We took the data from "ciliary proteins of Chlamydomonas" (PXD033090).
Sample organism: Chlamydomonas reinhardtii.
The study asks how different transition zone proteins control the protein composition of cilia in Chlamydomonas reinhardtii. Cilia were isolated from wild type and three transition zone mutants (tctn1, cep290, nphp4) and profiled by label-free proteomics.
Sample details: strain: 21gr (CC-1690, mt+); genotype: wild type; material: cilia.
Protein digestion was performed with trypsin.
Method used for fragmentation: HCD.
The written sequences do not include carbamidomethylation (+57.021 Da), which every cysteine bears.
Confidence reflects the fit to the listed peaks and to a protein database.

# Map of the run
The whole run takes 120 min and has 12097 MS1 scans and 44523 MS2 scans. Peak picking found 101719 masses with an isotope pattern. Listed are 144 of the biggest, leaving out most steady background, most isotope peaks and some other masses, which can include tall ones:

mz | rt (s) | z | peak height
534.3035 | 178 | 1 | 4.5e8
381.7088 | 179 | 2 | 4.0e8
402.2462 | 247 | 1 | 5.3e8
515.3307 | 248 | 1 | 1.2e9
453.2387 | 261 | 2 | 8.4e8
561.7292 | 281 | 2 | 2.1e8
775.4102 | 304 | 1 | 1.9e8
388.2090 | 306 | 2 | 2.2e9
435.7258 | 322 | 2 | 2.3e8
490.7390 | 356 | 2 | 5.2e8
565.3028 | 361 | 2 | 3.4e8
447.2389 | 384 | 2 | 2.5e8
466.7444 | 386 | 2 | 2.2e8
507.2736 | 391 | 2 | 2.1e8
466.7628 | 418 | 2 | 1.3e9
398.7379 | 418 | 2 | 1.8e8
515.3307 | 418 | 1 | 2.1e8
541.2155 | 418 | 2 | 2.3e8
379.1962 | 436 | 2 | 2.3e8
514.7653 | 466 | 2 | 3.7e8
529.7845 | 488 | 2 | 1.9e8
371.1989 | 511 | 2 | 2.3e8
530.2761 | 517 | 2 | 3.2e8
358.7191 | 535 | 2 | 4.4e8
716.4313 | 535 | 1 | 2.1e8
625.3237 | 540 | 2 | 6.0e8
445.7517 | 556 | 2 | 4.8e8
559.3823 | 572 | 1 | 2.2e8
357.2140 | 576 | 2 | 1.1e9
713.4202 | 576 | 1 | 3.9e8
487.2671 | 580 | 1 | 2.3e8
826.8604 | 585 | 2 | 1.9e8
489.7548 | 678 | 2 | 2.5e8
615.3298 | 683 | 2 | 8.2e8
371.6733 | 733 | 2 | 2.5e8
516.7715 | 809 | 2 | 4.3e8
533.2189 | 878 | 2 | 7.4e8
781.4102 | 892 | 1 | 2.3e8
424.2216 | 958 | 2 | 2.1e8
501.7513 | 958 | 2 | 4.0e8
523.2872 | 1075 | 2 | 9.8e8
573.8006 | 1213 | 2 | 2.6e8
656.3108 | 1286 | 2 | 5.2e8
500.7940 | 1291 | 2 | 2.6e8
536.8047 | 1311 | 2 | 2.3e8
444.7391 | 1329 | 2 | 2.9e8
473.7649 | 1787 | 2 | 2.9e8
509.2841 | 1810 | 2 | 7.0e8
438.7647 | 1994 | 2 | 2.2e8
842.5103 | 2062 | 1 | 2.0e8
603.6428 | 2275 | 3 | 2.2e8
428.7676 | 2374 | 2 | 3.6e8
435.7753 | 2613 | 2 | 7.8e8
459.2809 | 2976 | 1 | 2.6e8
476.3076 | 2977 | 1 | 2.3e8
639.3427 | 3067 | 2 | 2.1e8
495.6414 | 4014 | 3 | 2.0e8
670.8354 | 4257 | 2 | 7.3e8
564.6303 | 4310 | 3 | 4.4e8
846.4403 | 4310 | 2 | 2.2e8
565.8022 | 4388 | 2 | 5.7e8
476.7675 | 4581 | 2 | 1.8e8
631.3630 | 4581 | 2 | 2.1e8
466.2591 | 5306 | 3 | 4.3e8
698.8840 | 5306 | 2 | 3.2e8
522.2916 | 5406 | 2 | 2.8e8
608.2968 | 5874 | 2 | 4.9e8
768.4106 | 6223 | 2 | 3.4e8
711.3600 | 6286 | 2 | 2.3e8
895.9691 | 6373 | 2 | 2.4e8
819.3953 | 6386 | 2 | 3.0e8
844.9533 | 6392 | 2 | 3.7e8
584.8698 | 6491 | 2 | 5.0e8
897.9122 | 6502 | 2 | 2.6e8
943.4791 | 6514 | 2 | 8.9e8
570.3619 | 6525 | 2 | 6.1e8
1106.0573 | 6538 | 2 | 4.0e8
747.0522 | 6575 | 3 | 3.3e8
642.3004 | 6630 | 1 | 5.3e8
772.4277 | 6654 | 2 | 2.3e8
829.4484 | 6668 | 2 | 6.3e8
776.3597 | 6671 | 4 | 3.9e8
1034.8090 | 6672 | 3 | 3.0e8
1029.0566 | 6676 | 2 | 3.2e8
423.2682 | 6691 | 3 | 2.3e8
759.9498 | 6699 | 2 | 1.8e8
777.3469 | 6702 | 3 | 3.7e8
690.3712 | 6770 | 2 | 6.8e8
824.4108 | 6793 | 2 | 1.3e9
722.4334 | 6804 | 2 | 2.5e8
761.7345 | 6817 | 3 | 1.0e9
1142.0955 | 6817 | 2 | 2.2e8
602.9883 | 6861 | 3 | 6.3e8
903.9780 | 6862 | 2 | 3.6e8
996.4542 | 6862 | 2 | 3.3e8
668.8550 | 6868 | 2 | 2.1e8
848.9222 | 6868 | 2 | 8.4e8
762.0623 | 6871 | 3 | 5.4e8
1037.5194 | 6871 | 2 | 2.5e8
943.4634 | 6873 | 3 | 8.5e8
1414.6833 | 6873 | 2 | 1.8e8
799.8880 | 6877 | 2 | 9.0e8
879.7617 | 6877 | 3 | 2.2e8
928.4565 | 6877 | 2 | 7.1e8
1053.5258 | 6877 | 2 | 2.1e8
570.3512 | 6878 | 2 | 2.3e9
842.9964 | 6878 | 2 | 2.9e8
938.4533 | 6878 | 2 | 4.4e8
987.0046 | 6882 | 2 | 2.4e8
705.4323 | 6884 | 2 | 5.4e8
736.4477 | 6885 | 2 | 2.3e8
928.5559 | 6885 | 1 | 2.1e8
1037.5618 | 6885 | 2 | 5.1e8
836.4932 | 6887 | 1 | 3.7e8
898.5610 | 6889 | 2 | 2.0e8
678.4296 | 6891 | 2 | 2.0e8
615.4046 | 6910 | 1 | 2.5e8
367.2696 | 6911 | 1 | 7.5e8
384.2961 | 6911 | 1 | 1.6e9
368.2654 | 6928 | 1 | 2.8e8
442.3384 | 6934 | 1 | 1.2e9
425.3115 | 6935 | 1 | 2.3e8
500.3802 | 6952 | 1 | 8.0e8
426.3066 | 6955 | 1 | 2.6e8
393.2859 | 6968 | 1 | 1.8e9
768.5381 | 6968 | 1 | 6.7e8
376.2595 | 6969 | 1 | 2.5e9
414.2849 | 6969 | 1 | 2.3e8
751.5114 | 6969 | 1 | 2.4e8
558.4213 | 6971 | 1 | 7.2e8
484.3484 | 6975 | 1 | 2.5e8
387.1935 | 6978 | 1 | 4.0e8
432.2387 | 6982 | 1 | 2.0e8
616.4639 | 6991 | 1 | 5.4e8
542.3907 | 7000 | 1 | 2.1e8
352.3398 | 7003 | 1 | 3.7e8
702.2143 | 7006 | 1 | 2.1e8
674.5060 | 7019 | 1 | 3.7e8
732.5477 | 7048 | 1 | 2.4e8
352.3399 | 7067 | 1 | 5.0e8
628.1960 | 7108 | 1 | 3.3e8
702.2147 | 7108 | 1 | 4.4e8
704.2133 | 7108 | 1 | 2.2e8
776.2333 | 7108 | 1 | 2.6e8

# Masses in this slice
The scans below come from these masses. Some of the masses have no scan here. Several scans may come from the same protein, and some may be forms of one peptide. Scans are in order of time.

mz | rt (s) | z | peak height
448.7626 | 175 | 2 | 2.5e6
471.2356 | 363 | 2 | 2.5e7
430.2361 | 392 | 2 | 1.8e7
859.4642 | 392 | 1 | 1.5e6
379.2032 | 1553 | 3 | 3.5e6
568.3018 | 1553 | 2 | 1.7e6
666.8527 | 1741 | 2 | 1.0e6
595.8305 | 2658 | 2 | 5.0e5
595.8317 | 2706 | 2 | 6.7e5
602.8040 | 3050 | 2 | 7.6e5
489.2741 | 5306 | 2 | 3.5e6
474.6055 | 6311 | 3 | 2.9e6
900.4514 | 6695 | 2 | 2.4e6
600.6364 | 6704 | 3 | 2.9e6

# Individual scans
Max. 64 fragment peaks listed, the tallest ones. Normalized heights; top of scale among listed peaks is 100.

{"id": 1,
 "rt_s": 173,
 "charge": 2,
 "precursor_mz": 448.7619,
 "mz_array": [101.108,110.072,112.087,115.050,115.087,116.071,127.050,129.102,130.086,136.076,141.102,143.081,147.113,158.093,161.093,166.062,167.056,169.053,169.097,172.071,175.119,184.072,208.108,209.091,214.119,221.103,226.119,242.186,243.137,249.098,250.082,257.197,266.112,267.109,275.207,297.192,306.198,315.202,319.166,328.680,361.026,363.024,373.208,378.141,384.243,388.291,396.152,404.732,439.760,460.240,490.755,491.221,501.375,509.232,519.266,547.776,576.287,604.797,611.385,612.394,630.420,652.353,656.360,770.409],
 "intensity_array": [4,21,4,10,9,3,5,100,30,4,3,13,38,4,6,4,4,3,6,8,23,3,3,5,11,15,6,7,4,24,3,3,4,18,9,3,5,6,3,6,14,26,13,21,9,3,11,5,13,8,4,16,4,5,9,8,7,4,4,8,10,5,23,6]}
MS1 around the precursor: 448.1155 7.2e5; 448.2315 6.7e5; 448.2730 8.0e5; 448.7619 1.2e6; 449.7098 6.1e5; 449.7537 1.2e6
What each peak is: 147.113 -> y1 +K; 275.207 -> y2 +K; 388.291 -> y3 +L; 501.375 -> y4 +L; 630.420 -> y5 +E; 384.243 -> y6++ +H; 267.109 -> b2 +EH; 396.152 -> b3 +E; 509.232 -> b4 +L; 129.102 -> y1-H2O; 130.086 -> y1-NH3; 257.197 -> y2-H2O; 249.098 -> b2-H2O; 378.141 -> b3-H2O; 491.221 -> b4-H2O; 439.760 -> prec-H2O++; 101.108 -> imm K; 110.072 -> imm H
Proposed peptide: EHELLKK (prob. 90%)
From: Coiled-coil domain-containing protein 39 (CCDC39, A8IQE0)

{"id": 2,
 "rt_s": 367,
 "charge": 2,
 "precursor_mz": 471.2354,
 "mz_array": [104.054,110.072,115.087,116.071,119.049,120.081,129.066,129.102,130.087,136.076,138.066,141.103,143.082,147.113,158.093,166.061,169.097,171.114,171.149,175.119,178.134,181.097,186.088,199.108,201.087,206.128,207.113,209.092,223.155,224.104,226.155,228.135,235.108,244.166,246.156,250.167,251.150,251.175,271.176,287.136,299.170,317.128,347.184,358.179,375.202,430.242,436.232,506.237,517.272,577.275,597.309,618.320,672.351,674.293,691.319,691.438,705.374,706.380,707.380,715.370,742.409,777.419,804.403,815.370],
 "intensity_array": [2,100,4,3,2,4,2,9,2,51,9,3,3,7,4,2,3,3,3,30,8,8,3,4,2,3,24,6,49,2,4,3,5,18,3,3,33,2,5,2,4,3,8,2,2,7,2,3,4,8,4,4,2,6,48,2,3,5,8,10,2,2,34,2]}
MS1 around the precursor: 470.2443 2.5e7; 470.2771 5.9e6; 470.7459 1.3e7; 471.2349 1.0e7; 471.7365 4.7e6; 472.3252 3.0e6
What each peak is: 175.119 -> y1 +R; 375.202 -> y3 +AE; 506.237 -> y4 +M; 577.275 -> y5 +A; 691.319 -> y6 +N; 804.403 -> y7 +L; 251.150 -> b2 +HL; 436.232 -> b4 +NA; 158.093 -> y1-NH3; 287.136 -> y2-NH3; 674.293 -> y6-NH3; 347.184 -> b3-H2O; 223.155 -> a2; 186.088 -> int(NA); 201.087 -> int(AE); 228.135 -> int(LN); 299.170 -> int(LNA); 317.128 -> int(NAM); 104.054 -> imm M; 110.072 -> imm H
Proposed peptide: HLNAMAER (prob. 99%)
From: Coiled-coil domain-containing protein 39 (CCDC39, A8IQE0)

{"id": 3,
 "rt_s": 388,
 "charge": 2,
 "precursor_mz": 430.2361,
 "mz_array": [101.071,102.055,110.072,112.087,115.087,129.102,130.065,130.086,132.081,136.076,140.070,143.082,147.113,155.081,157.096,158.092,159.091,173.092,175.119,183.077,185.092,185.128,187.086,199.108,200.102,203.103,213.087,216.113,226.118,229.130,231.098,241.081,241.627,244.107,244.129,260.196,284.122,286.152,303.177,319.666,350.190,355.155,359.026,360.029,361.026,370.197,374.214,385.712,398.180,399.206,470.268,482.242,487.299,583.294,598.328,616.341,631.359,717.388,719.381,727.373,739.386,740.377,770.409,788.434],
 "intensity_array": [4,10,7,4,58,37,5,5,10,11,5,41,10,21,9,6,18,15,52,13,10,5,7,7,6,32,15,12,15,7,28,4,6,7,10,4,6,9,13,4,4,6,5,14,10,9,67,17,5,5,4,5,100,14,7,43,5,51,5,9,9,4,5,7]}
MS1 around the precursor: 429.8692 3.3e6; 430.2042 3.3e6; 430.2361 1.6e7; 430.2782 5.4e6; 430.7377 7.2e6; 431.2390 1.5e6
What each peak is: 175.119 -> y1 +R; 303.177 -> y2 +Q; 374.214 -> y3 +A; 487.299 -> y4 +L; 616.341 -> y5 +E; 717.388 -> y6 +T; 143.082 -> b2 +AA; 244.129 -> b3 +T; 158.092 -> y1-NH3; 286.152 -> y2-NH3; 470.268 -> y4-NH3; 598.328 -> y5-H2O; 350.190 -> y6-H2O++; 770.409 -> y7-H2O; 385.712 -> y7-H2O++; 226.118 -> b3-H2O; 115.087 -> a2; 155.081 -> int(AT-H2O); 173.092 -> int(AT); 185.128 -> int(LA); 200.102 -> int(AQ); 203.103 -> int(TE-CO); 213.087 -> int(TE-H2O); 231.098 -> int(TE); 101.071 -> imm Q; 102.055 -> imm E; 112.087 -> imm R-NH3
Proposed peptide: AATELAQR (prob. 99%)
From: Coiled-coil domain-containing protein 39 (CCDC39, A8IQE0)

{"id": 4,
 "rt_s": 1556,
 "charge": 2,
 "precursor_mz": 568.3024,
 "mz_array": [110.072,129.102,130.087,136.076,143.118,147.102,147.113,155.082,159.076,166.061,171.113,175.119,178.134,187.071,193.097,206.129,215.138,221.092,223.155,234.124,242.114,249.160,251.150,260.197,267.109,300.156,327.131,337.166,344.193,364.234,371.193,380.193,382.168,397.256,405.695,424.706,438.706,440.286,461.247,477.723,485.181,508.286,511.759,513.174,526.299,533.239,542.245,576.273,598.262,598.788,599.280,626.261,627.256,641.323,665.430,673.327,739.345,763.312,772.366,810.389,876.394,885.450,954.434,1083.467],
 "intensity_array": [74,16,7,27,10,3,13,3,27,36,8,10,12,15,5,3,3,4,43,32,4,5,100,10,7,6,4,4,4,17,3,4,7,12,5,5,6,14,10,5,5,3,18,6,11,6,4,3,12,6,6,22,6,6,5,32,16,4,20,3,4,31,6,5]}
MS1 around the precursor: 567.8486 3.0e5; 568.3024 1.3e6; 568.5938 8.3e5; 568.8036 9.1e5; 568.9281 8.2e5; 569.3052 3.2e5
What each peak is: 147.113 -> y1 +K; 260.197 -> y2 +L; 397.256 -> y3 +H; 526.299 -> y4 +E; 641.323 -> y5 +D; 772.366 -> y6 +M; 885.450 -> y7 +I; 511.759 -> y8++ +H; 251.150 -> b2 +LH; 364.234 -> b3 +I; 739.345 -> b6 +MDE; 438.706 -> b7++ +H; 129.102 -> y1-H2O; 130.087 -> y1-NH3; 508.286 -> y4-H2O; 223.155 -> a2; 267.109 -> int(EH); 380.193 -> int(EHL); 513.174 -> int(MDEH); 110.072 -> imm H
Proposed peptide: LHIMDEHLK (prob. 99%)
From: Coiled-coil domain-containing protein 39 (CCDC39, A8IQE0)
Probable second peptide in the scan: AVEAVPKPPVK (2+), giving 171.113 -> b2; 300.156 -> b3; 371.193 -> b4; 440.286 -> y4; 665.430 -> y6

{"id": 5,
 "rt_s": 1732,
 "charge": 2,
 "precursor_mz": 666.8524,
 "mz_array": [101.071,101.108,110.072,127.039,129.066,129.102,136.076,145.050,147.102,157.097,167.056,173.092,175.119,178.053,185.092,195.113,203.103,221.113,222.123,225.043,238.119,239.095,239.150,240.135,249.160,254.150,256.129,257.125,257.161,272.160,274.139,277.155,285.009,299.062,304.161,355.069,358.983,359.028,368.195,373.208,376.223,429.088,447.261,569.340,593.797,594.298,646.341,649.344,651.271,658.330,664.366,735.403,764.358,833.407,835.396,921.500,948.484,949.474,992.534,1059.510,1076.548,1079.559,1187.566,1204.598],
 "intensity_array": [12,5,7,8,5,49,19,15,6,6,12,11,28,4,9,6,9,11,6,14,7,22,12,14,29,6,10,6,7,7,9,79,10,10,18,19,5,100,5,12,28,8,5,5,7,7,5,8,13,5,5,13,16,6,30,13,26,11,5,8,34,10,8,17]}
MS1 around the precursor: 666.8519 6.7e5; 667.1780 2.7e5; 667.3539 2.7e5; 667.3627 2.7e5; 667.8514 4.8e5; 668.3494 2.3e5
What each peak is: 175.119 -> y1 +R; 304.161 -> y2 +E; 651.271 -> y5 +SME; 764.358 -> y6 +L; 835.396 -> y7 +A; 948.484 -> y8 +L; 1076.548 -> y9 +Q; 1204.598 -> y10 +Q; 257.161 -> b2 +KQ; 569.340 -> b5 +QLA; 1059.510 -> y9-NH3; 1187.566 -> y10-NH3; 593.797 -> y10-H2O++; 239.150 -> b2-H2O; 240.135 -> b2-NH3; 368.195 -> b3-NH3; 376.223 -> b7-H2O++; 101.108 -> a1; 658.330 -> prec-NH3++; 254.150 -> int(ALS-H2O); 272.160 -> int(ALS); 101.071 -> imm Q; 594.298 -> y10-H2O++ isotope
Proposed peptide: KQQLALSMEER (prob. 99%)
From: Coiled-coil domain-containing protein 39 (CCDC39, A8IQE0)
Probable second peptide in the scan: ASPSASVASSTLTR (2+), giving 256.129 -> b3; 664.366 -> y6; 735.403 -> y7; 921.500 -> y9; 992.534 -> y10

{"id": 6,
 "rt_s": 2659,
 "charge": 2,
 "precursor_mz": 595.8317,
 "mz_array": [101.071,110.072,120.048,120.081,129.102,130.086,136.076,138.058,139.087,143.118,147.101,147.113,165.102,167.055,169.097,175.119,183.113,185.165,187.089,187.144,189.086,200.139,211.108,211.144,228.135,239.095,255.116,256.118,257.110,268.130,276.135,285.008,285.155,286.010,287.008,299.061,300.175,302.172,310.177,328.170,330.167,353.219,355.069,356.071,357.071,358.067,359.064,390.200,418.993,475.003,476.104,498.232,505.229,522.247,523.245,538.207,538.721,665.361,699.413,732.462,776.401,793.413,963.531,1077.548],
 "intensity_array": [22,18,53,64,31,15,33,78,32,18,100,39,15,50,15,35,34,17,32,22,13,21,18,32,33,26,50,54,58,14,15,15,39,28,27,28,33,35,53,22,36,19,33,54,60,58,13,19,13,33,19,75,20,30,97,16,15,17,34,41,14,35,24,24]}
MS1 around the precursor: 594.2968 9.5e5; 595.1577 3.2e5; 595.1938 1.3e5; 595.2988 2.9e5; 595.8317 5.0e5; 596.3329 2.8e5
What each peak is: 147.113 -> y1 +K; 310.177 -> y2 +Y; 665.361 -> y5 +NQI; 793.413 -> y6 +Q; 963.531 -> y8 +GL; 228.135 -> b2 +IN; 285.155 -> b3 +G; 129.102 -> y1-H2O; 130.086 -> y1-NH3; 776.401 -> y6-NH3; 211.108 -> b2-NH3; 268.130 -> b3-NH3; 200.139 -> a2; 101.071 -> imm Q; 136.076 -> imm Y
Proposed peptide: INGLQNQIYK (prob. 99%)
From: Coiled-coil domain-containing protein 39 (CCDC39, A8IQE0)

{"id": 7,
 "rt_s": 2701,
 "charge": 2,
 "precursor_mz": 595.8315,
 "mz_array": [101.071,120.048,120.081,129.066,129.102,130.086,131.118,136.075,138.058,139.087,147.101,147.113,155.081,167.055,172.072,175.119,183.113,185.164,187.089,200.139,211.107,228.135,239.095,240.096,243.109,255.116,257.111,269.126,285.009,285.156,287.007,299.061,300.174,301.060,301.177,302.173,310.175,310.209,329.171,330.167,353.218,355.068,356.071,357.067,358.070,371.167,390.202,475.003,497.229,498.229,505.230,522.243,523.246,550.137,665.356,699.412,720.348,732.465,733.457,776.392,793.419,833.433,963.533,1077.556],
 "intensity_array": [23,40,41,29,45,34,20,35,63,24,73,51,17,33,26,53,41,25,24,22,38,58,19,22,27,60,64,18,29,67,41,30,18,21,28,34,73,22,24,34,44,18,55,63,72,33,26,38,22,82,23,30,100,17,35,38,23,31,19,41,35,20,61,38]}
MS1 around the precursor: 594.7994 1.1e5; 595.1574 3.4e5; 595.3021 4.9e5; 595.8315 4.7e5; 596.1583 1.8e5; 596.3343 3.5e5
The same precursor as scan 6. Recurring here: that scan's b2, b3, y1, y2, y5, y6 and y8.
What each peak is: 147.113 -> y1 +K; 310.175 -> y2 +Y; 665.356 -> y5 +NQI; 793.419 -> y6 +Q; 963.533 -> y8 +GL; 1077.556 -> y9 +N; 228.135 -> b2 +IN; 285.156 -> b3 +G; 129.102 -> y1-H2O; 130.086 -> y1-NH3; 776.392 -> y6-NH3; 211.107 -> b2-NH3; 200.139 -> a2; 371.167 -> int(QNQ); 101.071 -> imm Q; 136.075 -> imm Y
Proposed peptide: INGLQNQIYK (prob. 99%)
From: Coiled-coil domain-containing protein 39 (CCDC39, A8IQE0)

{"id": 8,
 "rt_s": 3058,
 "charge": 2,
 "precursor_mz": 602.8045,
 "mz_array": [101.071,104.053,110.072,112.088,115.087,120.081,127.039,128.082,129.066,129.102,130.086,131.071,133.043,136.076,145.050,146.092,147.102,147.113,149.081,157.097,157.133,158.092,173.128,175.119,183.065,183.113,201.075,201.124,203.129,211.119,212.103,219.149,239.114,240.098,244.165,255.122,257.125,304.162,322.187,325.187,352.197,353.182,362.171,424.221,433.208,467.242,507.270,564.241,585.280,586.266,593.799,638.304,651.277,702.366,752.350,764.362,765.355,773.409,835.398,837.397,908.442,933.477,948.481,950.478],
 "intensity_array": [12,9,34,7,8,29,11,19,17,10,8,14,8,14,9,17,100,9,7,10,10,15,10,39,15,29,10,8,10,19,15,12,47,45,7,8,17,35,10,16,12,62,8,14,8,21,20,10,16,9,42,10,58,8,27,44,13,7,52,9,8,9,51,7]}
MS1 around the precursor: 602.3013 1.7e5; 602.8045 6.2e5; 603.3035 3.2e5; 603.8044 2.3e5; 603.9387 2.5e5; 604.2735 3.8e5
Against scan 5, this peptide measures about 128.10 Da lighter. The peaks in common include scan 5's y1, y2, y5, y6, y7 and y8.
What each peak is: 175.119 -> y1 +R; 304.162 -> y2 +E; 433.208 -> y3 +E; 564.241 -> y4 +M; 651.277 -> y5 +S; 764.362 -> y6 +L; 835.398 -> y7 +A; 948.481 -> y8 +L; 257.125 -> b2 +QQ; 158.092 -> y1-NH3; 239.114 -> b2-H2O; 240.098 -> b2-NH3; 352.197 -> b3-H2O; 353.182 -> b3-NH3; 424.221 -> b4-NH3; 101.071 -> a1; 593.799 -> prec-H2O++; 173.128 -> int(LS-CO); 183.113 -> int(LS-H2O); 201.124 -> int(LS); 104.053 -> imm M; 112.088 -> imm R-NH3
Proposed peptide: QQLALSMEER (prob. 99%)
From: Coiled-coil domain-containing protein 39 (CCDC39, A8IQE0)

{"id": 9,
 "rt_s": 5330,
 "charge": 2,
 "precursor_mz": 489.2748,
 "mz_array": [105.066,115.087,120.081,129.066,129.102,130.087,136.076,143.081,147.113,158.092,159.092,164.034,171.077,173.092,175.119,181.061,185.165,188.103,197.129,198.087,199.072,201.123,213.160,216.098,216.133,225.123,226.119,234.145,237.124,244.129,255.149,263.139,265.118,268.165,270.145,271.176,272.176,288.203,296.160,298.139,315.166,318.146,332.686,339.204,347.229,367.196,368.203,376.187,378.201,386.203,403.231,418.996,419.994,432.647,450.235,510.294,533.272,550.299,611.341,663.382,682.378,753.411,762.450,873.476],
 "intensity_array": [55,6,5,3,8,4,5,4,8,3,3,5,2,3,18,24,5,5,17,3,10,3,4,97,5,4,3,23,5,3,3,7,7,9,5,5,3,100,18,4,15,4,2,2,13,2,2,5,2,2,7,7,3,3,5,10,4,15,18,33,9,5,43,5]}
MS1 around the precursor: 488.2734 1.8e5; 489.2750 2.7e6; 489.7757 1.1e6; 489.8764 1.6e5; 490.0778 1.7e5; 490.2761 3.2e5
What each peak is: 175.119 -> y1 +R; 288.203 -> y2 +L; 403.231 -> y3 +D; 550.299 -> y4 +F; 663.382 -> y5 +L; 762.450 -> y6 +V; 216.098 -> b2 +SQ; 315.166 -> b3 +V; 158.092 -> y1-NH3; 271.176 -> y2-NH3; 386.203 -> y3-NH3; 533.272 -> y4-NH3; 873.476 -> y7-NH3; 198.087 -> b2-H2O; 199.072 -> b2-NH3; 298.139 -> b3-NH3; 188.103 -> a2; 185.165 -> int(VL-CO); 213.160 -> int(VL); 376.187 -> int(LFD); 120.081 -> imm F
Proposed peptide: SQVLFDLR (prob. 99%)
From: Coiled-coil domain-containing protein 39 (CCDC39, A8IQE0)

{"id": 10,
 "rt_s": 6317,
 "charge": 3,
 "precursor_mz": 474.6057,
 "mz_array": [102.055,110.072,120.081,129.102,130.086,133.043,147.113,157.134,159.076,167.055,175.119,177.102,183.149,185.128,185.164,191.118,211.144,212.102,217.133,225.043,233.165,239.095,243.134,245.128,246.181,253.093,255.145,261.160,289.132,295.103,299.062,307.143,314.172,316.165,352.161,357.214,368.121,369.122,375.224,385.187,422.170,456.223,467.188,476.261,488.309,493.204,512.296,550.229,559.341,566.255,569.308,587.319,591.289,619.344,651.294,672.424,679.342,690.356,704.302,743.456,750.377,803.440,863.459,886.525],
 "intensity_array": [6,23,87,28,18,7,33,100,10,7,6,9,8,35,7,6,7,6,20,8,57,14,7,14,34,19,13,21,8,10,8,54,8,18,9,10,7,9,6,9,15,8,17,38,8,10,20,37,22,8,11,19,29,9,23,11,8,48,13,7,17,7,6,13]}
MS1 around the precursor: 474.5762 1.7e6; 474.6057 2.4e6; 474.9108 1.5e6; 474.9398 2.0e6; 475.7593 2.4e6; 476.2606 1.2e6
What each peak is: 147.113 -> y1 +K; 246.181 -> y2 +V; 375.224 -> y3 +E; 488.309 -> y4 +L; 559.341 -> y5 +A; 672.424 -> y6 +L; 886.525 -> y8 +DV; 512.296 -> y9++ +H; 619.344 -> y11++ +VD; 185.128 -> b2 +AL; 750.377 -> b7; 863.459 -> b8 +L; 129.102 -> y1-H2O; 130.086 -> y1-NH3; 357.214 -> y3-H2O; 157.134 -> a2; 314.172 -> int(ALE); 352.161 -> int(VDH); 368.121 -> int(DHD); 467.188 -> int(VDHD); 102.055 -> imm E; 110.072 -> imm H
Proposed peptide: ALVDHDVLALEVK (prob. 99%)
From: Coiled-coil domain-containing protein 39 (CCDC39, A8IQE0)
Probable second peptide in the scan: LPFASALATGADCK (3+), giving 211.144 -> b2; 307.143 -> y2; 422.170 -> y3; 493.204 -> y4; 550.229 -> y5; 587.319 -> b6

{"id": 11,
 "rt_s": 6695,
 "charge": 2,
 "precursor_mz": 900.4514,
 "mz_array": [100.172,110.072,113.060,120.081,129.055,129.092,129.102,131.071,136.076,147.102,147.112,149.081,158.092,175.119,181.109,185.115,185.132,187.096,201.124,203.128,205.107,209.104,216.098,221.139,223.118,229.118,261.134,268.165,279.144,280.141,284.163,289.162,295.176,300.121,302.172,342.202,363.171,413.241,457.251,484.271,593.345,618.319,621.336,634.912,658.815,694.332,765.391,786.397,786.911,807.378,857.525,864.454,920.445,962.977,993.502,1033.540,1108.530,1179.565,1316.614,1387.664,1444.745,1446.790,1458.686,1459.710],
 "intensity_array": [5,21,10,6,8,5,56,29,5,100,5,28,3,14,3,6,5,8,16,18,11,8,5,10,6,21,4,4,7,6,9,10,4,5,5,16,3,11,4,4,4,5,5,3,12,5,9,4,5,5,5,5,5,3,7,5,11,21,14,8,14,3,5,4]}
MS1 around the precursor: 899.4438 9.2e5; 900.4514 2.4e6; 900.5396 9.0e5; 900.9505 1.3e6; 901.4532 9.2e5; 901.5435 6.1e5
What each peak is: 175.119 -> y1 +R; 289.162 -> y2 +N; 618.319 -> y5 +SLE; 765.391 -> y6 +F; 864.454 -> y7 +V; 993.502 -> y8 +E; 1108.530 -> y9 +D; 1179.565 -> y10 +A; 1316.614 -> y11 +H; 658.815 -> y11++; 1387.664 -> y12 +A; 694.332 -> y12++; 1458.686 -> y13 +A; 786.397 -> y14++ +L; 229.118 -> b2 +DI; 342.202 -> b3 +L; 413.241 -> b4 +A; 484.271 -> b5 +A; 621.336 -> b6 +H; 158.092 -> y1-NH3; 201.124 -> a2; 280.141 -> int(AAH); 110.072 -> imm H; 120.081 -> imm F
Proposed peptide: DILAAHADEVFSLENR (prob. 99%)
From: Coiled-coil domain-containing protein 39 (CCDC39, A8IQE0)

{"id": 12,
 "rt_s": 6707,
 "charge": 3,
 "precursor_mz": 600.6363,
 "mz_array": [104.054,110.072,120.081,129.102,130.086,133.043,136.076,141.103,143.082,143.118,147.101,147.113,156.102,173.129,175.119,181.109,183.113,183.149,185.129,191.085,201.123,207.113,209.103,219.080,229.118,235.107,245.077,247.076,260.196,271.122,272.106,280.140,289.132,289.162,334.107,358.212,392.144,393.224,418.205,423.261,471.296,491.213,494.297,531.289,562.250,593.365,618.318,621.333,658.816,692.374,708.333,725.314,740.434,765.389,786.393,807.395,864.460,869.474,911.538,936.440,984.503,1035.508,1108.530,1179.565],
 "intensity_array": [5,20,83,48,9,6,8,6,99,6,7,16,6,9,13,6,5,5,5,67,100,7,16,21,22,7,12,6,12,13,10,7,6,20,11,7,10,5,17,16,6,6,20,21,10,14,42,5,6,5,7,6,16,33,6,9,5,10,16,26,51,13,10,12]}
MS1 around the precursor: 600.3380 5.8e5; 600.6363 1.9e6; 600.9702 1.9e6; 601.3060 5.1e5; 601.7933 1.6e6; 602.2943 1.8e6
Same neutral mass as scan 11, at another charge and at about the same time. The peaks in common include that scan's y2, y5, y6, y7, y9, y10, y11++ and y14++.
What each peak is: 175.119 -> y1 +R; 289.162 -> y2 +N; 418.205 -> y3 +E; 531.289 -> y4 +L; 618.318 -> y5 +S; 765.389 -> y6 +F; 864.460 -> y7 +V; 1108.530 -> y9 +DE; 1179.565 -> y10 +A; 658.816 -> y11++ +H; 786.393 -> y14++ +LAA; 229.118 -> b2 +DI; 621.333 -> b6; 692.374 -> b7 +A; 807.395 -> b8 +D; 936.440 -> b9 +E; 1035.508 -> b10 +V; 201.123 -> a2; 143.082 -> int(AA); 181.109 -> int(AH-CO); 185.129 -> int(LA); 207.113 -> int(FS-CO); 209.103 -> int(AH); 235.107 -> int(FS); 245.077 -> int(DE); 280.140 -> int(AAH); 393.224 -> int(LAAH); 491.213 -> int(DEVF); 110.072 -> imm H; 120.081 -> imm F
Proposed peptide: DILAAHADEVFSLENR (prob. 99%)
From: Coiled-coil domain-containing protein 39 (CCDC39, A8IQE0)

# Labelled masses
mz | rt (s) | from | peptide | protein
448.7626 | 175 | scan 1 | EHELLKK | CCDC39
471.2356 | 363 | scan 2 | HLNAMAER | CCDC39
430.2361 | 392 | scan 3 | AATELAQR | CCDC39
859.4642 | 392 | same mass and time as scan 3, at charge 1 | AATELAQR | CCDC39
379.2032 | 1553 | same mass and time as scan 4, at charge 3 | LHIMDEHLK | CCDC39
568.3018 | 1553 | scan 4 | LHIMDEHLK | CCDC39
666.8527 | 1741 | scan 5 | KQQLALSMEER | CCDC39
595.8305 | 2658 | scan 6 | INGLQNQIYK | CCDC39
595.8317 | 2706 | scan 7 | INGLQNQIYK | CCDC39
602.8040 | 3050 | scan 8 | QQLALSMEER | CCDC39
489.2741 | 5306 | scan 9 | SQVLFDLR | CCDC39
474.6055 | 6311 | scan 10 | ALVDHDVLALEVK | CCDC39
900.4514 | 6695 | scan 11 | DILAAHADEVFSLENR | CCDC39
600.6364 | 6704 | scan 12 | DILAAHADEVFSLENR | CCDC39

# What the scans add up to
- Scans 1, 2, 3, 4, 5, 6, 7, 8, 9, 10, 11 and 12: 10 peptides of Coiled-coil domain-containing protein 39 (CCDC39, A8IQE0). These scans cover residues 62-70, 95-102, 125-134, 331-338, 404-410, 416-423, 536-548 and 552-578 of its 894 residues.